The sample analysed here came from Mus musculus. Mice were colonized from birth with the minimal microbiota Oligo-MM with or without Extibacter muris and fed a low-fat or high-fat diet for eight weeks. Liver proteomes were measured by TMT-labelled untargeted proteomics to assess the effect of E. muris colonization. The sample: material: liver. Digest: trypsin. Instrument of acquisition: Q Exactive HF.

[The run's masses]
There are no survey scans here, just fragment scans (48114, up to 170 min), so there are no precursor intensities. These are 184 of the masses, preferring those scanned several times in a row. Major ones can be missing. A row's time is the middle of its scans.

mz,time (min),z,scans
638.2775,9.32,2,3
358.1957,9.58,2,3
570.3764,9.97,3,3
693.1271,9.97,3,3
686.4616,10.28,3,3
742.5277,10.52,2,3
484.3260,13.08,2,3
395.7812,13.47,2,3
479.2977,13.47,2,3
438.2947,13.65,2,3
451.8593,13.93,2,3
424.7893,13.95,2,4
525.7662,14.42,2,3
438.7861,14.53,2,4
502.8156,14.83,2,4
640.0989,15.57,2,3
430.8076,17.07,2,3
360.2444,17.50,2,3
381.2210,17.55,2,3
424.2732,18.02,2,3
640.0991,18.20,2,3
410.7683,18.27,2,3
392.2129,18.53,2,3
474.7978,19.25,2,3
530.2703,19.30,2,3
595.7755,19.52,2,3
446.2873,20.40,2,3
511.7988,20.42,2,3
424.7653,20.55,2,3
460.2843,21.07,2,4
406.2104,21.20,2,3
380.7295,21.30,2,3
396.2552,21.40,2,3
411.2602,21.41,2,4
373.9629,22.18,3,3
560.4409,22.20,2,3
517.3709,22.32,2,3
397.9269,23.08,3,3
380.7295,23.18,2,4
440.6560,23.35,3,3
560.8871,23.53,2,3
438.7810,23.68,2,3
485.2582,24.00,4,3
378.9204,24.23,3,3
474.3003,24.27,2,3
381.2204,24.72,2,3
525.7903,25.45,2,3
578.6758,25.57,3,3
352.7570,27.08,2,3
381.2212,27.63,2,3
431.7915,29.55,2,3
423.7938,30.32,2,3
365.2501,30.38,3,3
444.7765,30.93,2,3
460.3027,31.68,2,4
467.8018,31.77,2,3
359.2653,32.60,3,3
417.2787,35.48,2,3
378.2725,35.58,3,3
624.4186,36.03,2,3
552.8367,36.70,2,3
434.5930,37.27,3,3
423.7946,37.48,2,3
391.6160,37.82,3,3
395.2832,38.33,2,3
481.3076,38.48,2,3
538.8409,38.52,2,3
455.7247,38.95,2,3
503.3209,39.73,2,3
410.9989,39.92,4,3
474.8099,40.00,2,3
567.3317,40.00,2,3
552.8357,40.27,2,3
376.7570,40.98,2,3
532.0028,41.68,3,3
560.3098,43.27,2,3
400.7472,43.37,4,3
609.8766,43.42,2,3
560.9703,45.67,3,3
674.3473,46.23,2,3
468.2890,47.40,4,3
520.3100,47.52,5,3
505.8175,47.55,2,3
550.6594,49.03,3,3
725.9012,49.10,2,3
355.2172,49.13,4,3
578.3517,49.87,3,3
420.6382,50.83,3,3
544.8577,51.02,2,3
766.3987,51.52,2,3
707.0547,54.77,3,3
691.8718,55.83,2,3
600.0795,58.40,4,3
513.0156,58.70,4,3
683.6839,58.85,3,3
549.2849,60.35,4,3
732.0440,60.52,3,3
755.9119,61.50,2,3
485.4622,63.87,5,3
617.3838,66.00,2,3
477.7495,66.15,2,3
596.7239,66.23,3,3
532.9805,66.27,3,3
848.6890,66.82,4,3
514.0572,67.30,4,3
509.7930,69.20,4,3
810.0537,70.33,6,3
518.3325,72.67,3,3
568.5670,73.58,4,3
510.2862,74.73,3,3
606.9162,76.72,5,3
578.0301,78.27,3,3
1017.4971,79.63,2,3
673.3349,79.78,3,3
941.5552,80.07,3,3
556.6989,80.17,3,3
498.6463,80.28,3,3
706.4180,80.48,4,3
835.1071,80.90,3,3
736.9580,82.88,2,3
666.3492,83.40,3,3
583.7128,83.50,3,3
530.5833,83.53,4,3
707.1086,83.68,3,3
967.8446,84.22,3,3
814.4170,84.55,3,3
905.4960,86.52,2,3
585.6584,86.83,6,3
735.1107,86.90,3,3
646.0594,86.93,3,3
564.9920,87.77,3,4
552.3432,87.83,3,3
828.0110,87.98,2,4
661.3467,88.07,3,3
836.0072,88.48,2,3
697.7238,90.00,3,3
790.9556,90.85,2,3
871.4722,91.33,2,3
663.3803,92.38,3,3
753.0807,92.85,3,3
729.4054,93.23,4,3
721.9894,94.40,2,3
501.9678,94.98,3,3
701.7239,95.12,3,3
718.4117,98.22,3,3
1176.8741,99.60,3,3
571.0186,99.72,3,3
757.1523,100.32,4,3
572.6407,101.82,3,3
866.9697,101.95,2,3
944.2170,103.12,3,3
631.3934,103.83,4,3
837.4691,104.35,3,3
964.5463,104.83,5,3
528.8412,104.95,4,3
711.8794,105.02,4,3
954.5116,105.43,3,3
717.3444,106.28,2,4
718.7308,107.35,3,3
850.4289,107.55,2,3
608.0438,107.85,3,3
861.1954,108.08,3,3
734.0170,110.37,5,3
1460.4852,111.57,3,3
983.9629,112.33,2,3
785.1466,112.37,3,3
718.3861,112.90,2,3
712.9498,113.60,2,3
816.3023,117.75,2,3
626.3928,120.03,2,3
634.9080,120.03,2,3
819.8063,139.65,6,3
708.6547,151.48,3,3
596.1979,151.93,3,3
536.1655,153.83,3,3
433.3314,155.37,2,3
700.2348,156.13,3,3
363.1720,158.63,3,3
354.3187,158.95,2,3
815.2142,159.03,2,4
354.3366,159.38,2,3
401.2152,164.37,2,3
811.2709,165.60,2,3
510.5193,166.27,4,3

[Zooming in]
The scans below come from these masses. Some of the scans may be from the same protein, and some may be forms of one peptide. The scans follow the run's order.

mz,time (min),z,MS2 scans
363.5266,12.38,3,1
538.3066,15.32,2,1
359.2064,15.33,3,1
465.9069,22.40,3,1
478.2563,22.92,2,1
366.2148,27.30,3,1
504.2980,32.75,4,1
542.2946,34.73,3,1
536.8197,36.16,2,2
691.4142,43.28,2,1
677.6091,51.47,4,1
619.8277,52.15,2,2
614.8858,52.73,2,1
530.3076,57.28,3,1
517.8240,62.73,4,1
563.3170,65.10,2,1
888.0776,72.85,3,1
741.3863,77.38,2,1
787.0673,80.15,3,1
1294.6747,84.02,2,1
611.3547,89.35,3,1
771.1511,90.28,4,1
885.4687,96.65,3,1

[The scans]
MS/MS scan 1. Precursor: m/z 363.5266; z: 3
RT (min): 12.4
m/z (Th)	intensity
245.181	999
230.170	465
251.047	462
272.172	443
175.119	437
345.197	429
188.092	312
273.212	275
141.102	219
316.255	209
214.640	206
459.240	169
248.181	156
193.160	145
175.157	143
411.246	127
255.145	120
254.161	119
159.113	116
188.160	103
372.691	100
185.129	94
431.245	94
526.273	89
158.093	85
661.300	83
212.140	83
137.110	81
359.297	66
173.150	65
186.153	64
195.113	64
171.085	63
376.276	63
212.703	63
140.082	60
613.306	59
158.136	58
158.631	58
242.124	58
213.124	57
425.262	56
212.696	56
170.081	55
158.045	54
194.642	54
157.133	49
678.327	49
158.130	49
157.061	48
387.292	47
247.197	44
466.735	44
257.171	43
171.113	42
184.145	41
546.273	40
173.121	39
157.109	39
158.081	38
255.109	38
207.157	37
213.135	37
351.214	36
Peaks accounted for: y1+ +R at 175.119, y2+ +P at 272.172, y3++ +R at 214.640, y6++ +NSD at 372.691, b1+ +[+229.1629]-D at 345.197, b2+ +N at 459.240, b3+ +S at 546.273, b4+ +D at 661.300, y1-H2O+ at 157.109, y1-NH3+ at 158.093, y2-H2O+ at 254.161, y2-NH3+ at 255.145, y3-NH3+ at 411.246, y4-NH3+ at 526.273, y5-NH3+ at 613.306, a2+ at 431.245, whole tag at 230.170
Peptide candidates:
1. [+229.1629]-DNSDRPR [confident, 99%]

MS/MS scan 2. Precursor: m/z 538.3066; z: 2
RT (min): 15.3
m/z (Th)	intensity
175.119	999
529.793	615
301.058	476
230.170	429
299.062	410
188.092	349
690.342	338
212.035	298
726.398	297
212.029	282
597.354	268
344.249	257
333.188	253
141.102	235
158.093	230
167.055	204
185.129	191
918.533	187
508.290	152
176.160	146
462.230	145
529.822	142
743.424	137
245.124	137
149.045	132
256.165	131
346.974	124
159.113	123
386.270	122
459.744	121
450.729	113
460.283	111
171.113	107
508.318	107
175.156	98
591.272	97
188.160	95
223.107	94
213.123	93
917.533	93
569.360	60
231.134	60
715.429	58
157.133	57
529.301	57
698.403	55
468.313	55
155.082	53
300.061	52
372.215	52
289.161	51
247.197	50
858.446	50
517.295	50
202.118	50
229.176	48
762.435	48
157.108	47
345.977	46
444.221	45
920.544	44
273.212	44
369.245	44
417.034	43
Peaks accounted for: y1+ +R at 175.119, y3+ +AS at 333.188, y4+ +E at 462.230, y5+ +E at 591.272, y6+ +V at 690.342, b1+ +[+229.1629]-R at 386.270, b4+ +VEE at 743.424, b4++ at 372.215, y1-H2O+ at 157.108, y1-NH3+ at 158.093, y2-NH3+ at 245.124, y4-H2O+ at 444.221, y4-NH3++ at 223.107, b2-NH3+ at 468.313, b3-NH3+ at 597.354, b4-NH3+ at 726.398, a4+ at 715.429, parent-H2O++ at 529.301, parent-NH3++ at 529.793, whole tag at 230.170
Peptide candidates:
1. [+229.1629]-RVEEASR [confident, 99%]

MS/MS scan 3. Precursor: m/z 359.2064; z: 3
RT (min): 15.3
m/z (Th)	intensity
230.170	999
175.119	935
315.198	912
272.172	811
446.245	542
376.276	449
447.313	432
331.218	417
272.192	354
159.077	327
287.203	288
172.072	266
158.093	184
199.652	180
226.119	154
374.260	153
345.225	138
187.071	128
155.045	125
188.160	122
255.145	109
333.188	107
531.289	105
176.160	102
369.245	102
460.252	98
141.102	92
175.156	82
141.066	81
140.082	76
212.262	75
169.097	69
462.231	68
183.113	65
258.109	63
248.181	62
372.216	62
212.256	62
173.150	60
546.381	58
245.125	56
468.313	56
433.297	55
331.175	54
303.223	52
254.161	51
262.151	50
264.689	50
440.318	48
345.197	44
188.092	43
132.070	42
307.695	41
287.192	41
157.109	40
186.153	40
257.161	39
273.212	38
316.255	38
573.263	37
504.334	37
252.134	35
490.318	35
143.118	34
The same neutral mass as scan 2, at another charge and at about the same time. The peaks in common include scan 2's b4++, y1+, y3+ and y4+.
Peaks accounted for: y1+ +R at 175.119, y2+ +S at 262.151, y3+ +A at 333.188, y4+ +E at 462.231, b3++ +[+229.1629]-RVE at 307.695, b4++ +E at 372.216, y1-H2O+ at 157.109, y1-NH3+ at 158.093, y2-NH3+ at 245.125, y5-H2O+ at 573.263, b2-NH3+ at 468.313, whole tag at 230.170
Peptide candidates:
1. [+229.1629]-RVEEASR [probable, 95%]

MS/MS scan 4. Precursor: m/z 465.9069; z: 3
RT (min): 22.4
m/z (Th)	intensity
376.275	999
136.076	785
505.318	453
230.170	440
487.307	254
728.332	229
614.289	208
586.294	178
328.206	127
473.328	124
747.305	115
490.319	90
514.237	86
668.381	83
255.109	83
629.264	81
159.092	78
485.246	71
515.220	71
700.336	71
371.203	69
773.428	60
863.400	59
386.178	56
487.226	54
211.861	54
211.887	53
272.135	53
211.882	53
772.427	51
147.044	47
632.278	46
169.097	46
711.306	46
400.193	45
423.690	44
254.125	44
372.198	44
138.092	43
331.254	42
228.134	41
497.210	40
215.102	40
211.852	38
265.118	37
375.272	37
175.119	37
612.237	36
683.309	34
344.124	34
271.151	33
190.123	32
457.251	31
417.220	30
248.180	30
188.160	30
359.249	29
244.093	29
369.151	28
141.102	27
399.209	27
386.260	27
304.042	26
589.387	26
Peaks accounted for: y1+ +K[+229.1629] at 376.275, y2+ +E at 505.318, y3+ +Y at 668.381, b2+ +VD at 215.102, b3+ +R at 371.203, b4+ +N at 485.246, b5+ +E at 614.289, b6+ +N at 728.332, y1-NH3+ at 359.249, y2-H2O+ at 487.307, b6-NH3+ at 711.306, a4+ at 457.251, a5+ at 586.294, a6+ at 700.336, int NE at 244.093, int RN at 271.151, int DR at 272.135, int DRN at 386.178, int RNE at 400.193, int RNEN at 514.237, int DRNE at 515.220, Imm-Y at 136.076, whole tag at 230.170
Peptide candidates:
1. VDRNENYEK[+229.1629] [confident, 99%]

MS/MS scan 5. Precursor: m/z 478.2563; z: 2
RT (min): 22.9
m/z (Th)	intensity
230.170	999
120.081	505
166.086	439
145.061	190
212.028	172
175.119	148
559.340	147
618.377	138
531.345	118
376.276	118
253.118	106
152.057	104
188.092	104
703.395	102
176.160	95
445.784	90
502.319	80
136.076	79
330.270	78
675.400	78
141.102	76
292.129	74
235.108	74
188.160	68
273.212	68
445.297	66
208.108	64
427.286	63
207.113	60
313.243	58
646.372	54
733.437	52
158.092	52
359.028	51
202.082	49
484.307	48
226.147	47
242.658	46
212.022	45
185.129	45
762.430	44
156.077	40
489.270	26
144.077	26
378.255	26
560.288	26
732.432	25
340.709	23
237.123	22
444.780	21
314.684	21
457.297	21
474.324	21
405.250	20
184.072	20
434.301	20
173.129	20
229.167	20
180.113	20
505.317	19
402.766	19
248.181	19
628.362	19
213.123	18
Peaks accounted for: y1+ +F at 166.086, y2+ +S at 253.118, b2+ +K[+229.1629]S at 445.297, b3+ +G at 502.319, b4+ +G at 559.340, b5+ +S at 646.372, b6+ +G at 703.395, y2-H2O+ at 235.108, y3-H2O+ at 292.129, b2-H2O+ at 427.286, b3-H2O+ at 484.307, b5-H2O+ at 628.362, b5-H2O++ at 314.684, a1+ at 330.270, a3+ at 474.324, a4+ at 531.345, a5+ at 618.377, a6+ at 675.400, int SGG-H2O at 184.072, int SGG at 202.082, Imm-F at 120.081, whole tag at 230.170
Peptide candidates:
1. K[+229.1629]SGGSGSF [possible, 55%]
2. [+229.1629]-KSGGSGSF [unlikely, 25%]
Localization is not certain.

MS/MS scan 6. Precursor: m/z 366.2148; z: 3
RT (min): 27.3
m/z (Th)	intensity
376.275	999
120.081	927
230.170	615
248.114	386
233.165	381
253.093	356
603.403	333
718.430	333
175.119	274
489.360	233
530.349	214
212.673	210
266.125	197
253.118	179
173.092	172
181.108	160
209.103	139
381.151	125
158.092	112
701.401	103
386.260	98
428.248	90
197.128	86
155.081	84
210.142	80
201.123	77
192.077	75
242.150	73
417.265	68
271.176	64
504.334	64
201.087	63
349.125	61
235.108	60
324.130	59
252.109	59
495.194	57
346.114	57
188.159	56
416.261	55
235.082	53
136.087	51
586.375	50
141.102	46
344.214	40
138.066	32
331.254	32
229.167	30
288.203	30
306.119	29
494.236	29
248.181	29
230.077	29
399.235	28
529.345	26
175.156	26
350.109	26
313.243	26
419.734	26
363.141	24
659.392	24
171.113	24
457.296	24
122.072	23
Peaks accounted for: y1+ +K[+229.1629] at 376.275, y2+ +L at 489.360, y3+ +N at 603.403, y4+ +D at 718.430, y5++ +H at 428.248, b2+ +LG at 171.113, b3+ +A at 242.150, b5+ +HD at 494.236, y3-NH3+ at 586.375, y4-NH3+ at 701.401, y5-NH3++ at 419.734, int GAH at 266.125, int AHD at 324.130, int GAHD at 381.151, whole tag at 230.170
Peptide candidates:
1. LGAHDNLK[+229.1629] [confident, 99%]

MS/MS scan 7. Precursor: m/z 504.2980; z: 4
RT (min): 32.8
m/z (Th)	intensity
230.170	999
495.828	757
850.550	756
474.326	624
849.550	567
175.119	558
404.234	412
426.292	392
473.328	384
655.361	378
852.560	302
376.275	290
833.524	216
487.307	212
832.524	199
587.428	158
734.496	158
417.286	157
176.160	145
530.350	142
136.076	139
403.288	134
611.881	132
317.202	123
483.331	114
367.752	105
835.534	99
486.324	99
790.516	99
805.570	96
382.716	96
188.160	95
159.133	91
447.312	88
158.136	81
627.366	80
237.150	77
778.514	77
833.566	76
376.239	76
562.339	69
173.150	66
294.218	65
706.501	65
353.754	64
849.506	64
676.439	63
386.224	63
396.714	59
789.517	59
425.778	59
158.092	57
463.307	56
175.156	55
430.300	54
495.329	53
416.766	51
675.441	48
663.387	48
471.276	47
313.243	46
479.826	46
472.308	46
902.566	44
Peaks accounted for: y1+ +K[+229.1629] at 376.275, y2+ +P at 473.328, y4++ +QK[+229.1629] at 479.826, y5++ +T at 530.350, y6++ +Y at 611.881, b1+ +[+229.1629]-S at 317.202, b2+ +S at 404.234, b5+ +PPG at 655.361, b6++ +H at 396.714, b2-H2O+ at 386.224, a2+ at 376.239, a5+ at 627.366, Imm-Y at 136.076, whole tag at 230.170
Peptide candidates:
1. [+229.1629]-SSPPGHYTQK[+229.1629]PK[+229.1629] [confident, 99%]

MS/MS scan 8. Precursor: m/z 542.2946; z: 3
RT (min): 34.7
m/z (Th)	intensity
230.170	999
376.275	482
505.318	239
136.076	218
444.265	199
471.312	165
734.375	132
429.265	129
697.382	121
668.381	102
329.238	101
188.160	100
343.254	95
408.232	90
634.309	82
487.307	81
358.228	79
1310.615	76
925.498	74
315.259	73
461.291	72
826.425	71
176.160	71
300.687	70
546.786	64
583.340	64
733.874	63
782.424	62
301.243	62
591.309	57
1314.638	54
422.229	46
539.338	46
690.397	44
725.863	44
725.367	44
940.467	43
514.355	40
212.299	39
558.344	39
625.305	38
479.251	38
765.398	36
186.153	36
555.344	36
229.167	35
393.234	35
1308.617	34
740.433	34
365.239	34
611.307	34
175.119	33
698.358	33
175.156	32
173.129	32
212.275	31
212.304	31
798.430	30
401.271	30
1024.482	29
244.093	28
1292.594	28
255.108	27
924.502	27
Compared with scan 4, the neutral mass is about 229.16 Da heavier. Recurring here: scan 4's y1+, y2+ and y3+. Moved by the same mass: scan 4's b2+ to 444.265.
Peaks accounted for: y1+ +K[+229.1629] at 376.275, y2+ +E at 505.318, y3+ +Y at 668.381, y4+ +N at 782.424, y7++ +RNE at 591.309, b1+ +[+229.1629]-V at 329.238, b2+ +D at 444.265, b3++ +R at 300.687, b5++ +NE at 422.229, b6++ +N at 479.251, b8++ +YE at 625.305, y2-H2O+ at 487.307, y4-NH3+ at 765.398, b3-NH3+ at 583.340, b4-NH3+ at 697.382, b5-NH3+ at 826.425, b6-NH3+ at 940.467, a1+ at 301.243, Imm-Y at 136.076, whole tag at 230.170
Peptide candidates:
1. [+229.1629]-VDRNENYEK[+229.1629] [confident, 99%]

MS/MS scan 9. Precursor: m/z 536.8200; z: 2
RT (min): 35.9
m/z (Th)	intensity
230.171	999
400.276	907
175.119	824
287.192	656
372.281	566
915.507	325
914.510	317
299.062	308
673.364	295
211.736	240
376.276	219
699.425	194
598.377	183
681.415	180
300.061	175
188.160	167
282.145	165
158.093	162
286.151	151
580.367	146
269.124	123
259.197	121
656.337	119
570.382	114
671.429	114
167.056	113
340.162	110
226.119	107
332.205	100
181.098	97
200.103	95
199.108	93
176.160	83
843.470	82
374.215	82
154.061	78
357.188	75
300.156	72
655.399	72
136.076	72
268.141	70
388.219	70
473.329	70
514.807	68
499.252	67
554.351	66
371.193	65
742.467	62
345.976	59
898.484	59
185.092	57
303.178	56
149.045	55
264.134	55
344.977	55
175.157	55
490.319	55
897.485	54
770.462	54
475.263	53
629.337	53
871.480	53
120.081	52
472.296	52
Peaks accounted for: y1+ +R at 175.119, y2+ +Q at 303.178, y3+ +A at 374.215, y4+ +T at 475.263, y6+ +PT at 673.364, b1+ +[+229.1629]-G at 287.192, b2+ +L at 400.276, b4+ +PT at 598.377, b5+ +T at 699.425, b6+ +A at 770.462, y1-NH3+ at 158.093, y2-NH3+ at 286.151, y3-NH3+ at 357.188, y6-NH3+ at 656.337, b4-H2O+ at 580.367, b5-H2O+ at 681.415, a1+ at 259.197, a2+ at 372.281, a4+ at 570.382, a5+ at 671.429, a6+ at 742.467, int PT-H2O at 181.098, int PT at 199.108, int AQ at 200.103, int PTT-H2O at 282.145, int PTT at 300.156, int PTTA at 371.193, int PTTAQ at 499.252, whole tag at 230.171
Peptide candidates:
1. [+229.1629]-GLPTTAQR [confident, 99%]

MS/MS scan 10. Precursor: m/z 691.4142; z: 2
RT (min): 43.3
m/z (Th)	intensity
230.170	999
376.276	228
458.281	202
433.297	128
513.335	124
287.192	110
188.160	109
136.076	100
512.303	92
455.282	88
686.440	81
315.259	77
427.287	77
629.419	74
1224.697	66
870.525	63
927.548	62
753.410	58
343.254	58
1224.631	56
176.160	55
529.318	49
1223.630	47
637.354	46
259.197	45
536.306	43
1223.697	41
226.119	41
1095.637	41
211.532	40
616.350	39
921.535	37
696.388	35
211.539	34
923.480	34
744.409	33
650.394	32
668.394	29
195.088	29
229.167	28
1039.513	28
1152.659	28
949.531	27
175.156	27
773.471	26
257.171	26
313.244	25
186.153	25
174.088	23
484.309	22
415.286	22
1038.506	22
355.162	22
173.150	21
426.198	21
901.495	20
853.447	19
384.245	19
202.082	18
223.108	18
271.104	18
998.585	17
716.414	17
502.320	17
Peaks accounted for: y1+ +K[+229.1629] at 376.276, y2+ +G at 433.297, y4+ +PV at 629.419, y5+ +G at 686.440, y6+ +S at 773.471, y7+ +P at 870.525, y8+ +G at 927.548, y9+ +A at 998.585, y10+ +P at 1095.637, b1+ +[+229.1629]-G at 287.192, b2+ +P at 384.245, b3+ +A at 455.282, b4+ +G at 512.303, b6+ +PS at 696.388, b7+ +G at 753.410, b9+ +PV at 949.531, y2-H2O+ at 415.286, a1+ at 259.197, a3+ at 427.287, a4+ at 484.309, a6+ at 668.394, a9+ at 921.535, int PAG at 226.119, whole tag at 230.170
Peptide candidates:
1. [+229.1629]-GPAGPSGPVGK[+229.1629] [confident, 99%]

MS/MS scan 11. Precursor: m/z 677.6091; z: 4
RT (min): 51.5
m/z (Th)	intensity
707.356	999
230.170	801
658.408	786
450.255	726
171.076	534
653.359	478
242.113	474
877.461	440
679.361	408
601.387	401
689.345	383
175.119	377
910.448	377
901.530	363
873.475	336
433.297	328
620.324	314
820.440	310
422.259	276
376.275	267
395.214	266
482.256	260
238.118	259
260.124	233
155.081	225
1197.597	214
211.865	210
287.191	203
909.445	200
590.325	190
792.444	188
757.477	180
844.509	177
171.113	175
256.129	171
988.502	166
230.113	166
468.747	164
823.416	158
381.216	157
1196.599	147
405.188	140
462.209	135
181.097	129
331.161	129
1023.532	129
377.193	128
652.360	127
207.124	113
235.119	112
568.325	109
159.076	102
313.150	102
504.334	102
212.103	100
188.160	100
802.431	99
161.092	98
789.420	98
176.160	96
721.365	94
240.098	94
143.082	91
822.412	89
Peaks accounted for: y1+ +K[+229.1629] at 376.275, y2+ +G at 433.297, y3+ +A at 504.334, y4+ +P at 601.387, y5+ +G at 658.408, y6+ +V at 757.477, y7+ +S at 844.509, y8+ +G at 901.530, y10++ +PH at 568.325, y12++ +P[+15.9949]G at 653.359, b1+ +[+229.1629]-G at 287.191, b2+ +Y at 450.255, b4+ +P[+15.9949]G at 620.324, b5+ +S at 707.356, b6+ +I at 820.440, b7+ +G at 877.461, b5-H2O+ at 689.345, b6-H2O+ at 802.431, a2+ at 422.259, a5+ at 679.361, a6+ at 792.444, int AA at 143.082, int GP at 155.081, int TG at 159.076, int P[+15.9949]G at 171.076, int IG at 171.113, int PH-CO at 207.124, int TGA-H2O at 212.103, int TGA at 230.113, int PH at 235.119, int GPT-H2O at 238.118, int GAP[+15.9949] at 242.113, int GPT at 256.129, int GPTG at 313.150, int P[+15.9949]GPH at 405.188, int P[+15.9949]GPHG at 462.209, whole tag at 230.170
Peptide candidates:
1. [+229.1629]-GYP[+15.9949]GSIGPTGAAGAP[+15.9949]GPHGSVGPAGK[+229.1629] [likely, 70%]

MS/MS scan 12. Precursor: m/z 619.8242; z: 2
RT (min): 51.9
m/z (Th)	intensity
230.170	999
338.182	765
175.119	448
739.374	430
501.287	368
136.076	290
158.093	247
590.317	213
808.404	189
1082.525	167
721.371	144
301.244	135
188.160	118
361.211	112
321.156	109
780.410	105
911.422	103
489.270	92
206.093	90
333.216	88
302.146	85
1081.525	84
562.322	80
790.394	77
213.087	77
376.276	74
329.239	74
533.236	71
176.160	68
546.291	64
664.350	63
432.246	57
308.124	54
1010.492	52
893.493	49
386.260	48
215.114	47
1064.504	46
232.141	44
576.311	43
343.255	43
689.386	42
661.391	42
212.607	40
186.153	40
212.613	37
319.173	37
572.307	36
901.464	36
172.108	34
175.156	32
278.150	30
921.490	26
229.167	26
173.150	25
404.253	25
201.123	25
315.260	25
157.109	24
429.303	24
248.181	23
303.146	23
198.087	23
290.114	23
Peaks accounted for: y1+ +R at 175.119, y2+ +Y at 338.182, b1+ +[+229.1629]-M at 361.211, b2+ +A at 432.246, b3+ +G at 489.270, b4+ +T at 590.317, b5+ +V at 689.386, b7+ +PD at 901.464, y1-H2O+ at 157.109, y1-NH3+ at 158.093, y2-NH3+ at 321.156, y4-NH3+ at 533.236, b4-H2O+ at 572.307, a1+ at 333.216, a2+ at 404.253, a4+ at 562.322, a5+ at 661.391, Imm-Y at 136.076, whole tag at 230.170
Peptide candidates:
1. [+229.1629]-MAGTVPDYR [confident, 99%]

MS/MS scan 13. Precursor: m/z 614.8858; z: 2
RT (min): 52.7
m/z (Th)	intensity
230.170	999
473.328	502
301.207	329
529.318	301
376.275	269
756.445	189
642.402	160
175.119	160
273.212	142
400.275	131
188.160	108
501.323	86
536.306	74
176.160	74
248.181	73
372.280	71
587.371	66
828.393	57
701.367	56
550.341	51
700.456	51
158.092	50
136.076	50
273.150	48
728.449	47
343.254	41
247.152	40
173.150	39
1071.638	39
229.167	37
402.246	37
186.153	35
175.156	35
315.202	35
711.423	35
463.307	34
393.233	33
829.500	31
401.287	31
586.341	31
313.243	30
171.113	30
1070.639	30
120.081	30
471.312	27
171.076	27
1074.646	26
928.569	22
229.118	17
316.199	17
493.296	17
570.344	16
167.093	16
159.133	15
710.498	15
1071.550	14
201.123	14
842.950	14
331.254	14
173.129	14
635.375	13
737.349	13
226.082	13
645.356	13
Peaks accounted for: y1+ +K[+229.1629] at 376.275, y2+ +P at 473.328, y3+ +N at 587.371, y4+ +L at 700.456, y5+ +E at 829.500, y6+ +V at 928.569, b1+ +[+229.1629]-A at 301.207, b2+ +V at 400.275, b3+ +E at 529.318, b4+ +L at 642.402, b5+ +N at 756.445, y3-NH3+ at 570.344, a1+ at 273.212, a2+ at 372.280, a3+ at 501.323, a5+ at 728.449, int VE-CO at 201.123, int VE at 229.118, whole tag at 230.170
Peptide candidates:
1. [+229.1629]-AVELNPK[+229.1629] [confident, 99%]

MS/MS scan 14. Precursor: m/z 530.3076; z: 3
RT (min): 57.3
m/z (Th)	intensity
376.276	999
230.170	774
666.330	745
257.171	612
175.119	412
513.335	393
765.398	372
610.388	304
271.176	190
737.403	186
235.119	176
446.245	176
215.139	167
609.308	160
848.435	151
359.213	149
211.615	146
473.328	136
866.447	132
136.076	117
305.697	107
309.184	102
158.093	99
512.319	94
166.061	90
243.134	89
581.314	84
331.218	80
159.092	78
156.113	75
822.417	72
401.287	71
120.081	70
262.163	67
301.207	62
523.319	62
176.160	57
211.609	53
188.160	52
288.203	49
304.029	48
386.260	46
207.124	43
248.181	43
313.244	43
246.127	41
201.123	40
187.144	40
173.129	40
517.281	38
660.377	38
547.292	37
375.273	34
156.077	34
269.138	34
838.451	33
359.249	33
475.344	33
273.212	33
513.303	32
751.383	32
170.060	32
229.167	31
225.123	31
Peaks accounted for: y1+ +K[+229.1629] at 376.276, y2+ +H at 513.335, y2++ at 257.171, y3+ +P at 610.388, y3++ at 305.697, b1+ +[+229.1629]-E at 359.213, b2+ +S at 446.245, b3+ +Y at 609.308, b4+ +G at 666.330, b5+ +V at 765.398, b6+ +T at 866.447, y1-NH3+ at 359.249, b6-H2O+ at 848.435, a1+ at 331.218, a3+ at 581.314, a5+ at 737.403, a6+ at 838.451, int VT-CO at 173.129, int TL-CO at 187.144, int VT at 201.123, int PH-CO at 207.124, int TL at 215.139, int PH at 235.119, Imm-Y at 136.076, whole tag at 230.170
Peptide candidates:
1. [+229.1629]-ESYGVTLPHK[+229.1629] [confident, 99%]

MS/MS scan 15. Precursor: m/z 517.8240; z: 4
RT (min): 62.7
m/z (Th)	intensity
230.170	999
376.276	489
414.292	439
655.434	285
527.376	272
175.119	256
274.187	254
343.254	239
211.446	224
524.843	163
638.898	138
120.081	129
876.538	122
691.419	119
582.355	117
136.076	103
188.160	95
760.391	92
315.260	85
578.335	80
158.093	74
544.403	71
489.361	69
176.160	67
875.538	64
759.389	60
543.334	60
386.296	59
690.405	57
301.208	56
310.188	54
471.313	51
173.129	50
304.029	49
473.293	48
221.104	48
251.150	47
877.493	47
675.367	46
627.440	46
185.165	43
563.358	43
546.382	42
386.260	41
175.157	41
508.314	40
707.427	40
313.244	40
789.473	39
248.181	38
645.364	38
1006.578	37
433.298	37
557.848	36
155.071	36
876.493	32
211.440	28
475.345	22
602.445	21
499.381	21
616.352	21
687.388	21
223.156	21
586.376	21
Peaks accounted for: y1+ +K[+229.1629] at 376.276, y3+ +SD at 578.335, y4+ +I at 691.419, y5++ +K[+229.1629] at 524.843, y6++ +D at 582.355, y7++ +L at 638.898, y8++ +H at 707.427, b1+ +[+229.1629]-I at 343.254, b2+ +A at 414.292, b3+ +I at 527.376, b4+ +Q at 655.434, y2-H2O+ at 473.293, a1+ at 315.260, a2+ at 386.296, a3+ at 499.381, a4+ at 627.440, int LDK[+229.1629] at 586.376, whole tag at 230.170
Peptide candidates:
1. [+229.1629]-IAIQHLDK[+229.1629]ISDK[+229.1629] [confident, 99%]

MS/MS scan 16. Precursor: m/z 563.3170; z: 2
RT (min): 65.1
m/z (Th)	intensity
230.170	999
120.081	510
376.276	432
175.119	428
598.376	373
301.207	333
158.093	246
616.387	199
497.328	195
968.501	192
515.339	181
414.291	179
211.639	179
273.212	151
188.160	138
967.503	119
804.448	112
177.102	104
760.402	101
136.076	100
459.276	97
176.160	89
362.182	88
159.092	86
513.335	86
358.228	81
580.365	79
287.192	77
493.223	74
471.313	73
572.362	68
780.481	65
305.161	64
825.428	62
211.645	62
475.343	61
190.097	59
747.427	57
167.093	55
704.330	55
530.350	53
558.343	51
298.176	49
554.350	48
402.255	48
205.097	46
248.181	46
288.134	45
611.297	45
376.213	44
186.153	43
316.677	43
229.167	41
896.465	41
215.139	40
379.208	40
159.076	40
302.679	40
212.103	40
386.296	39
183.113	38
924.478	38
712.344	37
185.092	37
Peaks accounted for: y1+ +R at 175.119, y3+ +GF at 379.208, y5+ +TM at 611.297, y6+ +T at 712.344, y7+ +L at 825.428, b1+ +[+229.1629]-A at 301.207, b2+ +L at 414.291, b3+ +T at 515.339, b4+ +T at 616.387, b5+ +M at 747.427, b6+ +G at 804.448, y1-NH3+ at 158.093, y2-NH3+ at 305.161, y3-NH3+ at 362.182, y4-NH3+ at 493.223, b3-H2O+ at 497.328, b4-H2O+ at 598.376, a1+ at 273.212, a2+ at 386.296, int GF-CO at 177.102, int GF at 205.097, int LT at 215.139, Imm-F at 120.081, whole tag at 230.170
Peptide candidates:
1. [+229.1629]-ALTTMGFR [confident, 99%]

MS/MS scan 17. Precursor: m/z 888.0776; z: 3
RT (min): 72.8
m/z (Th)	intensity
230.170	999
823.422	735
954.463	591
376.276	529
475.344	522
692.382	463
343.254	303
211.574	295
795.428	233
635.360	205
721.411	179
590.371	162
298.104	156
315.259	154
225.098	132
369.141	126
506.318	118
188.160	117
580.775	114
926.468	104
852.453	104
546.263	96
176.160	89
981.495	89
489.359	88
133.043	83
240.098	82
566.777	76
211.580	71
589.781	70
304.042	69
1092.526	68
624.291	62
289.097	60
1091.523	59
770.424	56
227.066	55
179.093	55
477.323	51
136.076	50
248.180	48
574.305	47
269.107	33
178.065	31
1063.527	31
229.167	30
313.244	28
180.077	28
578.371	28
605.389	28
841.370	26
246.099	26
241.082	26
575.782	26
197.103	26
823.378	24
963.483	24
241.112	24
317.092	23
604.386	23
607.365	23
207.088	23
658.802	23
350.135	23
Peaks accounted for: y1+ +K[+229.1629] at 376.276, y2+ +V at 475.344, y3+ +D at 590.371, y4+ +M at 721.411, y5+ +M at 852.453, y6+ +E at 981.495, b1+ +[+229.1629]-I at 343.254, b2+ +Y at 506.318, b3+ +E at 635.360, b4+ +G at 692.382, b5+ +M at 823.422, b6+ +M at 954.463, b7+ +H at 1091.523, b7++ at 546.263, b8++ +S at 589.781, b12++ at 841.370, y6-H2O+ at 963.483, y7-NH3+ at 1092.526, b8-H2O++ at 580.775, b9-H2O++ at 624.291, a1+ at 315.259, a3+ at 607.365, a5+ at 795.428, a6+ at 926.468, a7+ at 1063.527, int HS-CO at 197.103, int HS-H2O at 207.088, int HS at 225.098, int MH-CO at 241.112, int MH at 269.107, int C[+57.0215]Q at 289.097, int YEG at 350.135, Imm-C(cam) at 133.043, Imm-Y at 136.076, whole tag at 230.170
Peptide candidates:
1. [+229.1629]-IYEGMMHSSC[+57.0215]QQEMMDVK[+229.1629] [confident, 99%]

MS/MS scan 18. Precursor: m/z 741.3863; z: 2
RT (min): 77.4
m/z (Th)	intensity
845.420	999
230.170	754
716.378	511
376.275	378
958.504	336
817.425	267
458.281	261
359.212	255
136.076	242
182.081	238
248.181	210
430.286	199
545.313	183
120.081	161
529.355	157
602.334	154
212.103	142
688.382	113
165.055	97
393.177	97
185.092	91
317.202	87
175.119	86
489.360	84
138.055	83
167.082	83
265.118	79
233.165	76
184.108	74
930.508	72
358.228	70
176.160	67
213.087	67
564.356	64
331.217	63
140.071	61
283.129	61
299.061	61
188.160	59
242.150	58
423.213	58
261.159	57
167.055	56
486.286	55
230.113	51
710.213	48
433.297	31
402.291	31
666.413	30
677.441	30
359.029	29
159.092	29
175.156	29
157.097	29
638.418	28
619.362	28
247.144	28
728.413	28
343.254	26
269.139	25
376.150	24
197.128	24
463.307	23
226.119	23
Peaks accounted for: y1+ +Y at 182.081, y2+ +T at 283.129, b1+ +[+229.1629]-E at 359.212, b2+ +V at 458.281, b3+ +S at 545.313, b4+ +G at 602.334, b5+ +N at 716.378, b6+ +E at 845.420, b7+ +L at 958.504, y2-H2O+ at 265.118, y3-H2O+ at 393.177, a1+ at 331.217, a2+ at 430.286, a5+ at 688.382, a6+ at 817.425, a7+ at 930.508, int QT-H2O at 212.103, int QT at 230.113, int IQ at 242.150, Imm-Y at 136.076, whole tag at 230.170
Peptide candidates:
1. [+229.1629]-EVSGNELIQTY [confident, 99%]

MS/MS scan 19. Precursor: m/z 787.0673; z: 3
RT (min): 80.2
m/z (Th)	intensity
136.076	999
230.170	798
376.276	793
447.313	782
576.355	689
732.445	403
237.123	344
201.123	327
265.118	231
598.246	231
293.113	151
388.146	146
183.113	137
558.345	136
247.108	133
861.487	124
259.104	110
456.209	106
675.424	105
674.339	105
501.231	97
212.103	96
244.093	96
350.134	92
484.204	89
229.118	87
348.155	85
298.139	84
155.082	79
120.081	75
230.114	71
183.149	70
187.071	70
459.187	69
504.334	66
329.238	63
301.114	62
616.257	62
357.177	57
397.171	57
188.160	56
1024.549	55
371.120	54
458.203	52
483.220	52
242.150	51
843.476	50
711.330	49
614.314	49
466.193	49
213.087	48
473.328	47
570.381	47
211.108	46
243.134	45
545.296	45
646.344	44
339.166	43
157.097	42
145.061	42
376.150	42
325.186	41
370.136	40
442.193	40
Peaks accounted for: y1+ +K[+229.1629] at 376.276, y2+ +A at 447.313, y3+ +E at 576.355, y4+ +V at 675.424, y5+ +G at 732.445, y6+ +E at 861.487, y7+ +Y at 1024.549, b2+ +EV at 229.118, b6+ at 616.257, y3-H2O+ at 558.345, y6-H2O+ at 843.476, b2-H2O+ at 211.108, b3-H2O+ at 298.139, b6-H2O+ at 598.246, b7-H2O+ at 711.330, a2+ at 201.123, int SG at 145.061, int GV at 157.097, int EG at 187.071, int QT-H2O at 212.103, int QT at 230.114, int TY-CO at 237.123, int IQ at 242.150, int EL at 243.134, int NE at 244.093, int TY-H2O at 247.108, int SGN at 259.104, int TY at 265.118, int YE at 293.113, int GNE at 301.114, int NEL-H2O at 339.166, int YEG at 350.134, int NEL at 357.177, int SGNE at 388.146, Imm-Y at 136.076, whole tag at 230.170
Peptide candidates:
1. EVSGNELIQTYTYEGVEAK[+229.1629] [confident, 99%]

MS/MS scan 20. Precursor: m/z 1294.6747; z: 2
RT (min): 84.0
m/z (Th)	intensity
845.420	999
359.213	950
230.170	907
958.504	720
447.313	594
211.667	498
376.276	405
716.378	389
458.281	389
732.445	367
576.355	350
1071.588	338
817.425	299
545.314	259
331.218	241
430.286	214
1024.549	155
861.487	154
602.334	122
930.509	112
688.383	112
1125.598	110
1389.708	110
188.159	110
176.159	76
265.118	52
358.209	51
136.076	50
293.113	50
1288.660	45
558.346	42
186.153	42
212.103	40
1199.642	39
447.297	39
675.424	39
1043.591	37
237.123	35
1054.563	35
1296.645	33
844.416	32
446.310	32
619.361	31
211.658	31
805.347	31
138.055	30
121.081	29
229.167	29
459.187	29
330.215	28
Relative to scan 19, the neutral mass is about 229.15 Da heavier. Recurring here: that scan's y1+, y2+, y3+, y4+, y5+, y6+ and y7+. Moved by the same mass: scan 19's b2+ to 458.281, b6+ to 845.420.
Peaks accounted for: y1+ +K[+229.1629] at 376.276, y2+ +A at 447.313, y3+ +E at 576.355, y4+ +V at 675.424, y5+ +G at 732.445, y6+ +E at 861.487, y7+ +Y at 1024.549, y8+ +T at 1125.598, y9+ +Y at 1288.660, y10+ +T at 1389.708, b1+ +[+229.1629]-E at 359.213, b2+ +V at 458.281, b3+ +S at 545.314, b4+ +G at 602.334, b5+ +N at 716.378, b6+ +E at 845.420, b7+ +L at 958.504, b8+ +I at 1071.588, b9+ +Q at 1199.642, y3-H2O+ at 558.346, b8-NH3+ at 1054.563, a1+ at 331.218, a2+ at 430.286, a5+ at 688.383, a6+ at 817.425, a7+ at 930.509, a8+ at 1043.591, int TY-CO at 237.123, int TY at 265.118, int YE at 293.113, Imm-Y at 136.076, whole tag at 230.170
Peptide candidates:
1. [+229.1629]-EVSGNELIQTYTYEGVEAK[+229.1629] [confident, 99%]

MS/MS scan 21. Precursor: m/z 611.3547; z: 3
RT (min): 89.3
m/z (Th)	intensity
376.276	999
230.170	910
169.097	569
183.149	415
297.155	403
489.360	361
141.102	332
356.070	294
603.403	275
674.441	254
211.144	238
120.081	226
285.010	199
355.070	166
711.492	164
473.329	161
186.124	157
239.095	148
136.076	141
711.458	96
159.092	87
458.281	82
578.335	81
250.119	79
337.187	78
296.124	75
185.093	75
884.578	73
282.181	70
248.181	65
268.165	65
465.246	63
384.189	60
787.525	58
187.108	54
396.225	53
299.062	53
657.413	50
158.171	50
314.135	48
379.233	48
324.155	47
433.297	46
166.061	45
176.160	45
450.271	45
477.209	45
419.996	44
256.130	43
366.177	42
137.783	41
Peaks accounted for: y1+ +K[+229.1629] at 376.276, y2+ +L at 489.360, y3+ +N at 603.403, y4+ +A at 674.441, y5+ +L at 787.525, y6+ +P at 884.578, b3+ +[+42.0106]-SSP at 314.135, y4-NH3+ at 657.413, b3-H2O+ at 296.124, int SPA at 256.130, int PAV at 268.165, int APL at 282.181, int PAQ at 297.155, int PAPL at 379.233, int SPAQ at 384.189, int QPAV at 396.225, int PAPLA at 450.271, int PAQPA at 465.246, whole tag at 230.170
Peptide candidates:
1. [+42.0106]-SSPAQPAVPAPLANLK[+229.1629] [probable, 90%]

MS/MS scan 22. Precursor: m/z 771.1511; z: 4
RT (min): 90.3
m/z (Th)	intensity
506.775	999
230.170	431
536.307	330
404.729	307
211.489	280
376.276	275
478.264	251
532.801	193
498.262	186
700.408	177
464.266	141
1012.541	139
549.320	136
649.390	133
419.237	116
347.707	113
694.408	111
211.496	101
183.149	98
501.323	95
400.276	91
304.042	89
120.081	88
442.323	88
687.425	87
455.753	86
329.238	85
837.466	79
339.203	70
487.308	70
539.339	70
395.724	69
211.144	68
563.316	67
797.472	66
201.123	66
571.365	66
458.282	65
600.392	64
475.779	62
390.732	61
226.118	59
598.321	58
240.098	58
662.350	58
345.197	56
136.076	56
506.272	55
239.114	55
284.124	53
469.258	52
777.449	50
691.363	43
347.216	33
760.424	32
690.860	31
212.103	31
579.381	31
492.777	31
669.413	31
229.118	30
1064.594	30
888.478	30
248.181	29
Peaks accounted for: y1+ +K[+229.1629] at 376.276, y2+ +C[+57.0215] at 536.307, y3+ +I at 649.390, y4+ +Q at 777.449, b1+ +[+229.1629]-D at 345.197, b2+ +I at 458.282, b3+ +I at 571.365, b4+ +E at 700.408, b5+ +H at 837.466, b5++ at 419.237, b6++ +L at 475.779, b7+ +N at 1064.594, b7++ at 532.801, b8++ +M at 598.321, b10++ +AG at 662.350, b11++ +G at 690.860, y4-NH3+ at 760.424, y5-NH3+ at 888.478, int GGP at 212.103, int GPA at 226.118, int PAD at 284.124, int PLQ at 339.203, whole tag at 230.170, b11++ isotope at 691.363
Peptide candidates:
1. [+229.1629]-DIIEHLNMAGGPADTSDPLQQIC[+57.0215]K[+229.1629] [confident, 99%]

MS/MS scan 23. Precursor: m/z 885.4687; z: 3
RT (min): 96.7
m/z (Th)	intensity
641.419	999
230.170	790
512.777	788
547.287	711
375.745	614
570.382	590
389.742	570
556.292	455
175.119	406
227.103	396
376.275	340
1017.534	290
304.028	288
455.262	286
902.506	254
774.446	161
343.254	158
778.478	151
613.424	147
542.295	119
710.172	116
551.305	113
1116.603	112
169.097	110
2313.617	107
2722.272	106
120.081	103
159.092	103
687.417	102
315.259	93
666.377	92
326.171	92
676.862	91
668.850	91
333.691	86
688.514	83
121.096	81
Peaks accounted for: y1+ +R at 175.119, y6+ at 687.417, y7+ +S at 774.446, y8+ +Q at 902.506, y9+ +D at 1017.534, y10+ +V at 1116.603, b1+ +[+229.1629]-I at 343.254, b3+ +LN at 570.382, b4+ +A at 641.419, b5+ +H at 778.478, b5++ at 389.742, b6++ +M at 455.262, b7++ +D at 512.777, b8++ +S at 556.292, b10++ +LQ at 676.862, b8-H2O++ at 547.287, a1+ at 315.259, a4+ at 613.424, Imm-W at 159.092, whole tag at 230.170
Peptide candidates:
1. [+229.1629]-ILNAHMDSLQWVDQSSALLQR [confident, 99%]

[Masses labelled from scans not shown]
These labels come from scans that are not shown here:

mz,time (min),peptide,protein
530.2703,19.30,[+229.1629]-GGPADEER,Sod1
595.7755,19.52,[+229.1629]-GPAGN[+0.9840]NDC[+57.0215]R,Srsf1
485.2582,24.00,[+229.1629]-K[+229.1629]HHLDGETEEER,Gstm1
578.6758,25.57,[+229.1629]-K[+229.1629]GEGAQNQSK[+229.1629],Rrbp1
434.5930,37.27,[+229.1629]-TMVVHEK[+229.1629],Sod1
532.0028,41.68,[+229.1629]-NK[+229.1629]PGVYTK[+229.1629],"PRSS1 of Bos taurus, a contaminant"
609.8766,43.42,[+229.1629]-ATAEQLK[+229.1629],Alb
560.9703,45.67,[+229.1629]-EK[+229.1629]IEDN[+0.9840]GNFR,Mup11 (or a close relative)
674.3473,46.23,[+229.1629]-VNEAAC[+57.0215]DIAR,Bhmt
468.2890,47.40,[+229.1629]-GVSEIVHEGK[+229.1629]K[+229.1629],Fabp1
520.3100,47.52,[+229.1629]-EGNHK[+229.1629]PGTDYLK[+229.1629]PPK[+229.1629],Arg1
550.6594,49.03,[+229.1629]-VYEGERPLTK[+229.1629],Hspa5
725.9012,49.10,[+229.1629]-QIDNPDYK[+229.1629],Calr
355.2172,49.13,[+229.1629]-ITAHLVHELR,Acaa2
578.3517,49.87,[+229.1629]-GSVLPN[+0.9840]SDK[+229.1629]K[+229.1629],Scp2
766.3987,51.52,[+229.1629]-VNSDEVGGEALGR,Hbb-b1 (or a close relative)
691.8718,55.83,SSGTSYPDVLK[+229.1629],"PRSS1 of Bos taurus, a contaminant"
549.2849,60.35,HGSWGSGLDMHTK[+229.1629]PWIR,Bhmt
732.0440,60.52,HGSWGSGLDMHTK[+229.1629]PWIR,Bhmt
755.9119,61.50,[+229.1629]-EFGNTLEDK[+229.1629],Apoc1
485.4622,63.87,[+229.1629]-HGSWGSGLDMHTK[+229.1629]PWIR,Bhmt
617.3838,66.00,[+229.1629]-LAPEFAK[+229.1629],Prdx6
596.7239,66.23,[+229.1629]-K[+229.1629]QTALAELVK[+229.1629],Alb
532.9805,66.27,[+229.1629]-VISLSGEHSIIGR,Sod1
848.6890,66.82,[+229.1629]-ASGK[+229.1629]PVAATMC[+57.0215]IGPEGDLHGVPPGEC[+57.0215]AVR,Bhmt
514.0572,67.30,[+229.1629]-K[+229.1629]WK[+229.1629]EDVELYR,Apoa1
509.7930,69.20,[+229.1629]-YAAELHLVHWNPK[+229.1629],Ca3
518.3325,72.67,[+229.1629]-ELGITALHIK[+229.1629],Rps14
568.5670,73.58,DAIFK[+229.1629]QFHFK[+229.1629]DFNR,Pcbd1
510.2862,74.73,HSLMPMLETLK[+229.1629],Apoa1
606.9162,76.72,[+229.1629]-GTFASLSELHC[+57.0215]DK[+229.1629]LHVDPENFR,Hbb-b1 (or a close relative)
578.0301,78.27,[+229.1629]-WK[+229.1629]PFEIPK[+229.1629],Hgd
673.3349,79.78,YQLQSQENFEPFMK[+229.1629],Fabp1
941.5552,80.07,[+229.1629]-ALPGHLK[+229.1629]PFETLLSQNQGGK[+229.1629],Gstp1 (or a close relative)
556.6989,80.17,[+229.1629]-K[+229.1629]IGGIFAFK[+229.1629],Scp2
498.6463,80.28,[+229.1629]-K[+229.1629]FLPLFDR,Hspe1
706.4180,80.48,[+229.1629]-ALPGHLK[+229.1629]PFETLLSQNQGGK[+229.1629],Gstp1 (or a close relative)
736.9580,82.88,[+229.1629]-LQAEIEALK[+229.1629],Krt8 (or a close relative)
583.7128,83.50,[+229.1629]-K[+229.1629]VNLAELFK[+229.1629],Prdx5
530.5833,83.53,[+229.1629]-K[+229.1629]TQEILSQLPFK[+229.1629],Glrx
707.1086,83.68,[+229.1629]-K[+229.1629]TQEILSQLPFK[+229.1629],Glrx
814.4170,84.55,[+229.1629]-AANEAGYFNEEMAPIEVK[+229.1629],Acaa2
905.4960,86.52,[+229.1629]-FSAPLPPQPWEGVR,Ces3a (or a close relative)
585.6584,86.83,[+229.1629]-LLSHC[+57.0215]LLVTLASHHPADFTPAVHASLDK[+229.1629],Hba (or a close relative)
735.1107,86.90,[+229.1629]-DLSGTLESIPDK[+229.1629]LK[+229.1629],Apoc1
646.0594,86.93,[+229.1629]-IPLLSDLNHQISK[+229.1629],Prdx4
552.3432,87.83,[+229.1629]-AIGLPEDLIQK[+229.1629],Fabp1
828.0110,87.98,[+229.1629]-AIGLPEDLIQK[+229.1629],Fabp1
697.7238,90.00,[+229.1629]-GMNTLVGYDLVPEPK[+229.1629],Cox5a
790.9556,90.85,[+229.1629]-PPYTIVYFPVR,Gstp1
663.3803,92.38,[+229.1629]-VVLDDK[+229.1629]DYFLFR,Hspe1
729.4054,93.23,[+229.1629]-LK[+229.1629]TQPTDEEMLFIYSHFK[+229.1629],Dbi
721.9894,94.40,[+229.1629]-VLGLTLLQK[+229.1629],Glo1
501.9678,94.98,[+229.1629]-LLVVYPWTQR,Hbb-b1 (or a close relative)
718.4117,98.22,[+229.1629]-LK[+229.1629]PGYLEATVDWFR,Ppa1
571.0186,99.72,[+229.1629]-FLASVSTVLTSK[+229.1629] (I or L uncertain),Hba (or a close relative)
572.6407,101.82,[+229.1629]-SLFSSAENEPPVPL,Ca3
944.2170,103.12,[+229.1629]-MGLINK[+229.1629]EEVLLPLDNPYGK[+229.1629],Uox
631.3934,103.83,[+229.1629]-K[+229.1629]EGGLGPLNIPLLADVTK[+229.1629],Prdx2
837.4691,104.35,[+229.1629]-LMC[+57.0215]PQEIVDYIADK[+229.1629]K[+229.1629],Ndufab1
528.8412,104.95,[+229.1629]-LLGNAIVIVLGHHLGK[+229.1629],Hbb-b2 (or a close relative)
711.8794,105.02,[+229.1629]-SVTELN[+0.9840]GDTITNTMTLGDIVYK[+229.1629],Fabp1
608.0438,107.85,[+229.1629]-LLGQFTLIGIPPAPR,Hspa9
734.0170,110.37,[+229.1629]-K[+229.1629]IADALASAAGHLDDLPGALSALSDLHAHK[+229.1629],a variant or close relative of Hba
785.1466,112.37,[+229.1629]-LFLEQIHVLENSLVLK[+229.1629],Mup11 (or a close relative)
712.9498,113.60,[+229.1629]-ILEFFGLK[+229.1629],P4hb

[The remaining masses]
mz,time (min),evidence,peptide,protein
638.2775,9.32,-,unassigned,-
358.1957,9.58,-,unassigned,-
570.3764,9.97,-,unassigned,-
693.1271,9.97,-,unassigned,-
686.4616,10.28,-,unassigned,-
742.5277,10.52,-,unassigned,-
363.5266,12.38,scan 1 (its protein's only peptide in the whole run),[+229.1629]-DNSDRPR,Hrg (rests on one peptide)
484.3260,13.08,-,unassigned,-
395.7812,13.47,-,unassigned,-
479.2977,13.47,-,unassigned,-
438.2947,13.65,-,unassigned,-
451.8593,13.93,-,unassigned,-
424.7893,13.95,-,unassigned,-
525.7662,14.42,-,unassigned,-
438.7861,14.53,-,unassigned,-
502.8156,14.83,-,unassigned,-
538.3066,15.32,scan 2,[+229.1629]-RVEEASR,Nup62
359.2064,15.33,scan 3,[+229.1629]-RVEEASR,Nup62
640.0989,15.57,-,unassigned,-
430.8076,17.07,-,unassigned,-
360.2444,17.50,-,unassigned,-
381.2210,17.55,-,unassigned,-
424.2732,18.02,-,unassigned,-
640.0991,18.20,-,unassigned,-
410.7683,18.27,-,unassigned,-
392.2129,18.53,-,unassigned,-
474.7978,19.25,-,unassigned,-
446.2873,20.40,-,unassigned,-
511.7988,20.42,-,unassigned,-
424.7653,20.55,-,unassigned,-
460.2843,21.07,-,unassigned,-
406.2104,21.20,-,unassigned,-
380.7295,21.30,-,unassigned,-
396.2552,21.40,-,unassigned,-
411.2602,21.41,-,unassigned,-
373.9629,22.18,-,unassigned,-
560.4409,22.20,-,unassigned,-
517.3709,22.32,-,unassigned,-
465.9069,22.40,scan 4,VDRNENYEK[+229.1629],Fabp2
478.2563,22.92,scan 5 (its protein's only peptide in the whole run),K[+229.1629]SGGSGSF (site uncertain),Ceacam1 (or a close relative) (rests on one peptide)
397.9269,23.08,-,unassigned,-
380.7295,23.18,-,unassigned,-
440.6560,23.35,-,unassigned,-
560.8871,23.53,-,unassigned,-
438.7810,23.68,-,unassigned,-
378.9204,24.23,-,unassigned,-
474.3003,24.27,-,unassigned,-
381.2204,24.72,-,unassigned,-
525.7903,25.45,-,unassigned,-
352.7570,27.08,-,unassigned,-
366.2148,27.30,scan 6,LGAHDNLK[+229.1629],Fabp2
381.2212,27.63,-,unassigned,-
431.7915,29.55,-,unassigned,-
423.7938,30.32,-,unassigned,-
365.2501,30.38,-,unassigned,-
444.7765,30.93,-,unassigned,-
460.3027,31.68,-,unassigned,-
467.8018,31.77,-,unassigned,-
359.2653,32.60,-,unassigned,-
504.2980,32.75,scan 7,[+229.1629]-SSPPGHYTQK[+229.1629]PK[+229.1629],Ociad1
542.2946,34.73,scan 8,[+229.1629]-VDRNENYEK[+229.1629],Fabp2
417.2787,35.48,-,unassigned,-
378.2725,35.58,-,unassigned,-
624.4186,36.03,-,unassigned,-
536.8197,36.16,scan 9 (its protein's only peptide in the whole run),[+229.1629]-GLPTTAQR,Pabpc4 (rests on one peptide)
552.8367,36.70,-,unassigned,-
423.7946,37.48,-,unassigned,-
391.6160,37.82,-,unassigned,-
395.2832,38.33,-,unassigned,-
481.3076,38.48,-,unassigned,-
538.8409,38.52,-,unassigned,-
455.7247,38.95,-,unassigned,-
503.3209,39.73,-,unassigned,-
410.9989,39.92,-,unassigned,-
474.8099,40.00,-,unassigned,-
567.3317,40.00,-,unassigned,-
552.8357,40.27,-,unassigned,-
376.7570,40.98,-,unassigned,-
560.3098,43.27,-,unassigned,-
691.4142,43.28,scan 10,[+229.1629]-GPAGPSGPVGK[+229.1629],Col1a2
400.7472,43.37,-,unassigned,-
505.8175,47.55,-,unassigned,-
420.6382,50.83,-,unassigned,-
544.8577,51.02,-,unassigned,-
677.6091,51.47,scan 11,[+229.1629]-GYP[+15.9949]GSIGPTGAAGAP[+15.9949]GPHGSVGPAGK[+229.1629] (uncertain),"Col1a2, if the peptide is right"
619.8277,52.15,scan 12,[+229.1629]-MAGTVPDYR,Gm4952
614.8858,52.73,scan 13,[+229.1629]-AVELNPK[+229.1629],Tomm70
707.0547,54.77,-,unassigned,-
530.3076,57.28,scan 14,[+229.1629]-ESYGVTLPHK[+229.1629],Ociad1
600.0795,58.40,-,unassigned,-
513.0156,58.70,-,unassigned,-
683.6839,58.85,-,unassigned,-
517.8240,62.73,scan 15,[+229.1629]-IAIQHLDK[+229.1629]ISDK[+229.1629],Cct5
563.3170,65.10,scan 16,[+229.1629]-ALTTMGFR,Sri
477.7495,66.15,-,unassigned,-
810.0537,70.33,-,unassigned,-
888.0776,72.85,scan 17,[+229.1629]-IYEGMMHSSC[+57.0215]QQEMMDVK[+229.1629],Lypla1
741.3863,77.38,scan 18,[+229.1629]-EVSGNELIQTY,Fabp2
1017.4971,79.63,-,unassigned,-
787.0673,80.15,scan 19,EVSGNELIQTYTYEGVEAK[+229.1629],Fabp2
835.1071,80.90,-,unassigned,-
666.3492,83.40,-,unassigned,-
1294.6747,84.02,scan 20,[+229.1629]-EVSGNELIQTYTYEGVEAK[+229.1629],Fabp2
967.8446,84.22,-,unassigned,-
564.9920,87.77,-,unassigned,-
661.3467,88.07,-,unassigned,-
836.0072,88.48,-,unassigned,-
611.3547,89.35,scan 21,[+42.0106]-SSPAQPAVPAPLANLK[+229.1629],Aldh1a7
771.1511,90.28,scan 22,[+229.1629]-DIIEHLNMAGGPADTSDPLQQIC[+57.0215]K[+229.1629],Nup62
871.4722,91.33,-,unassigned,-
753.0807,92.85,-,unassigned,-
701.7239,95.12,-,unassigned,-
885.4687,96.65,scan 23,[+229.1629]-ILNAHMDSLQWVDQSSALLQR,Nup62
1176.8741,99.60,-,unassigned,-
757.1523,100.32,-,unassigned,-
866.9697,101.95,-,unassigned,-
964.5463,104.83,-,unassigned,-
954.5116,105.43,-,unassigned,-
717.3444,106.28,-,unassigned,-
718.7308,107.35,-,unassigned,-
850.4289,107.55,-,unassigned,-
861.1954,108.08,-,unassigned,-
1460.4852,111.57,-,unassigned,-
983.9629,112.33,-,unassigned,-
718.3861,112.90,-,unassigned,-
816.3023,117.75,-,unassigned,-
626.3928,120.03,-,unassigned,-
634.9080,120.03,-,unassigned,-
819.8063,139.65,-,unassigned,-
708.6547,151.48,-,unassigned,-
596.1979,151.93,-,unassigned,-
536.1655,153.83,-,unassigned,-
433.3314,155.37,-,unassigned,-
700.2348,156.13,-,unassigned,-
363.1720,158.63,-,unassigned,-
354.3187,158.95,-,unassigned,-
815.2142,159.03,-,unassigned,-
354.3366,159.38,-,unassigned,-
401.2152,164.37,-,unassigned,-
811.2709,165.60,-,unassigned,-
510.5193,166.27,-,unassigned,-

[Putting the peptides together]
- Scans 2, 3, 22 and 23: 3 peptides of Nuclear pore glycoprotein p62 (Nup62, Q63850). These scans cover residues 457-508 of its 526 residues.
- Scans 4, 6, 8, 18, 19 and 20: 4 peptides of Fatty acid-binding protein, intestinal (Fabp2, P55050). These scans cover residues 9-17, 31-38 and 108-126 of its 132 residues.
- Scans 7 and 14: 2 peptides of OCIA domain-containing protein 1 (Ociad1, Q9CRD0). These scans cover residues 122-133 and 210-219 of its 247 residues.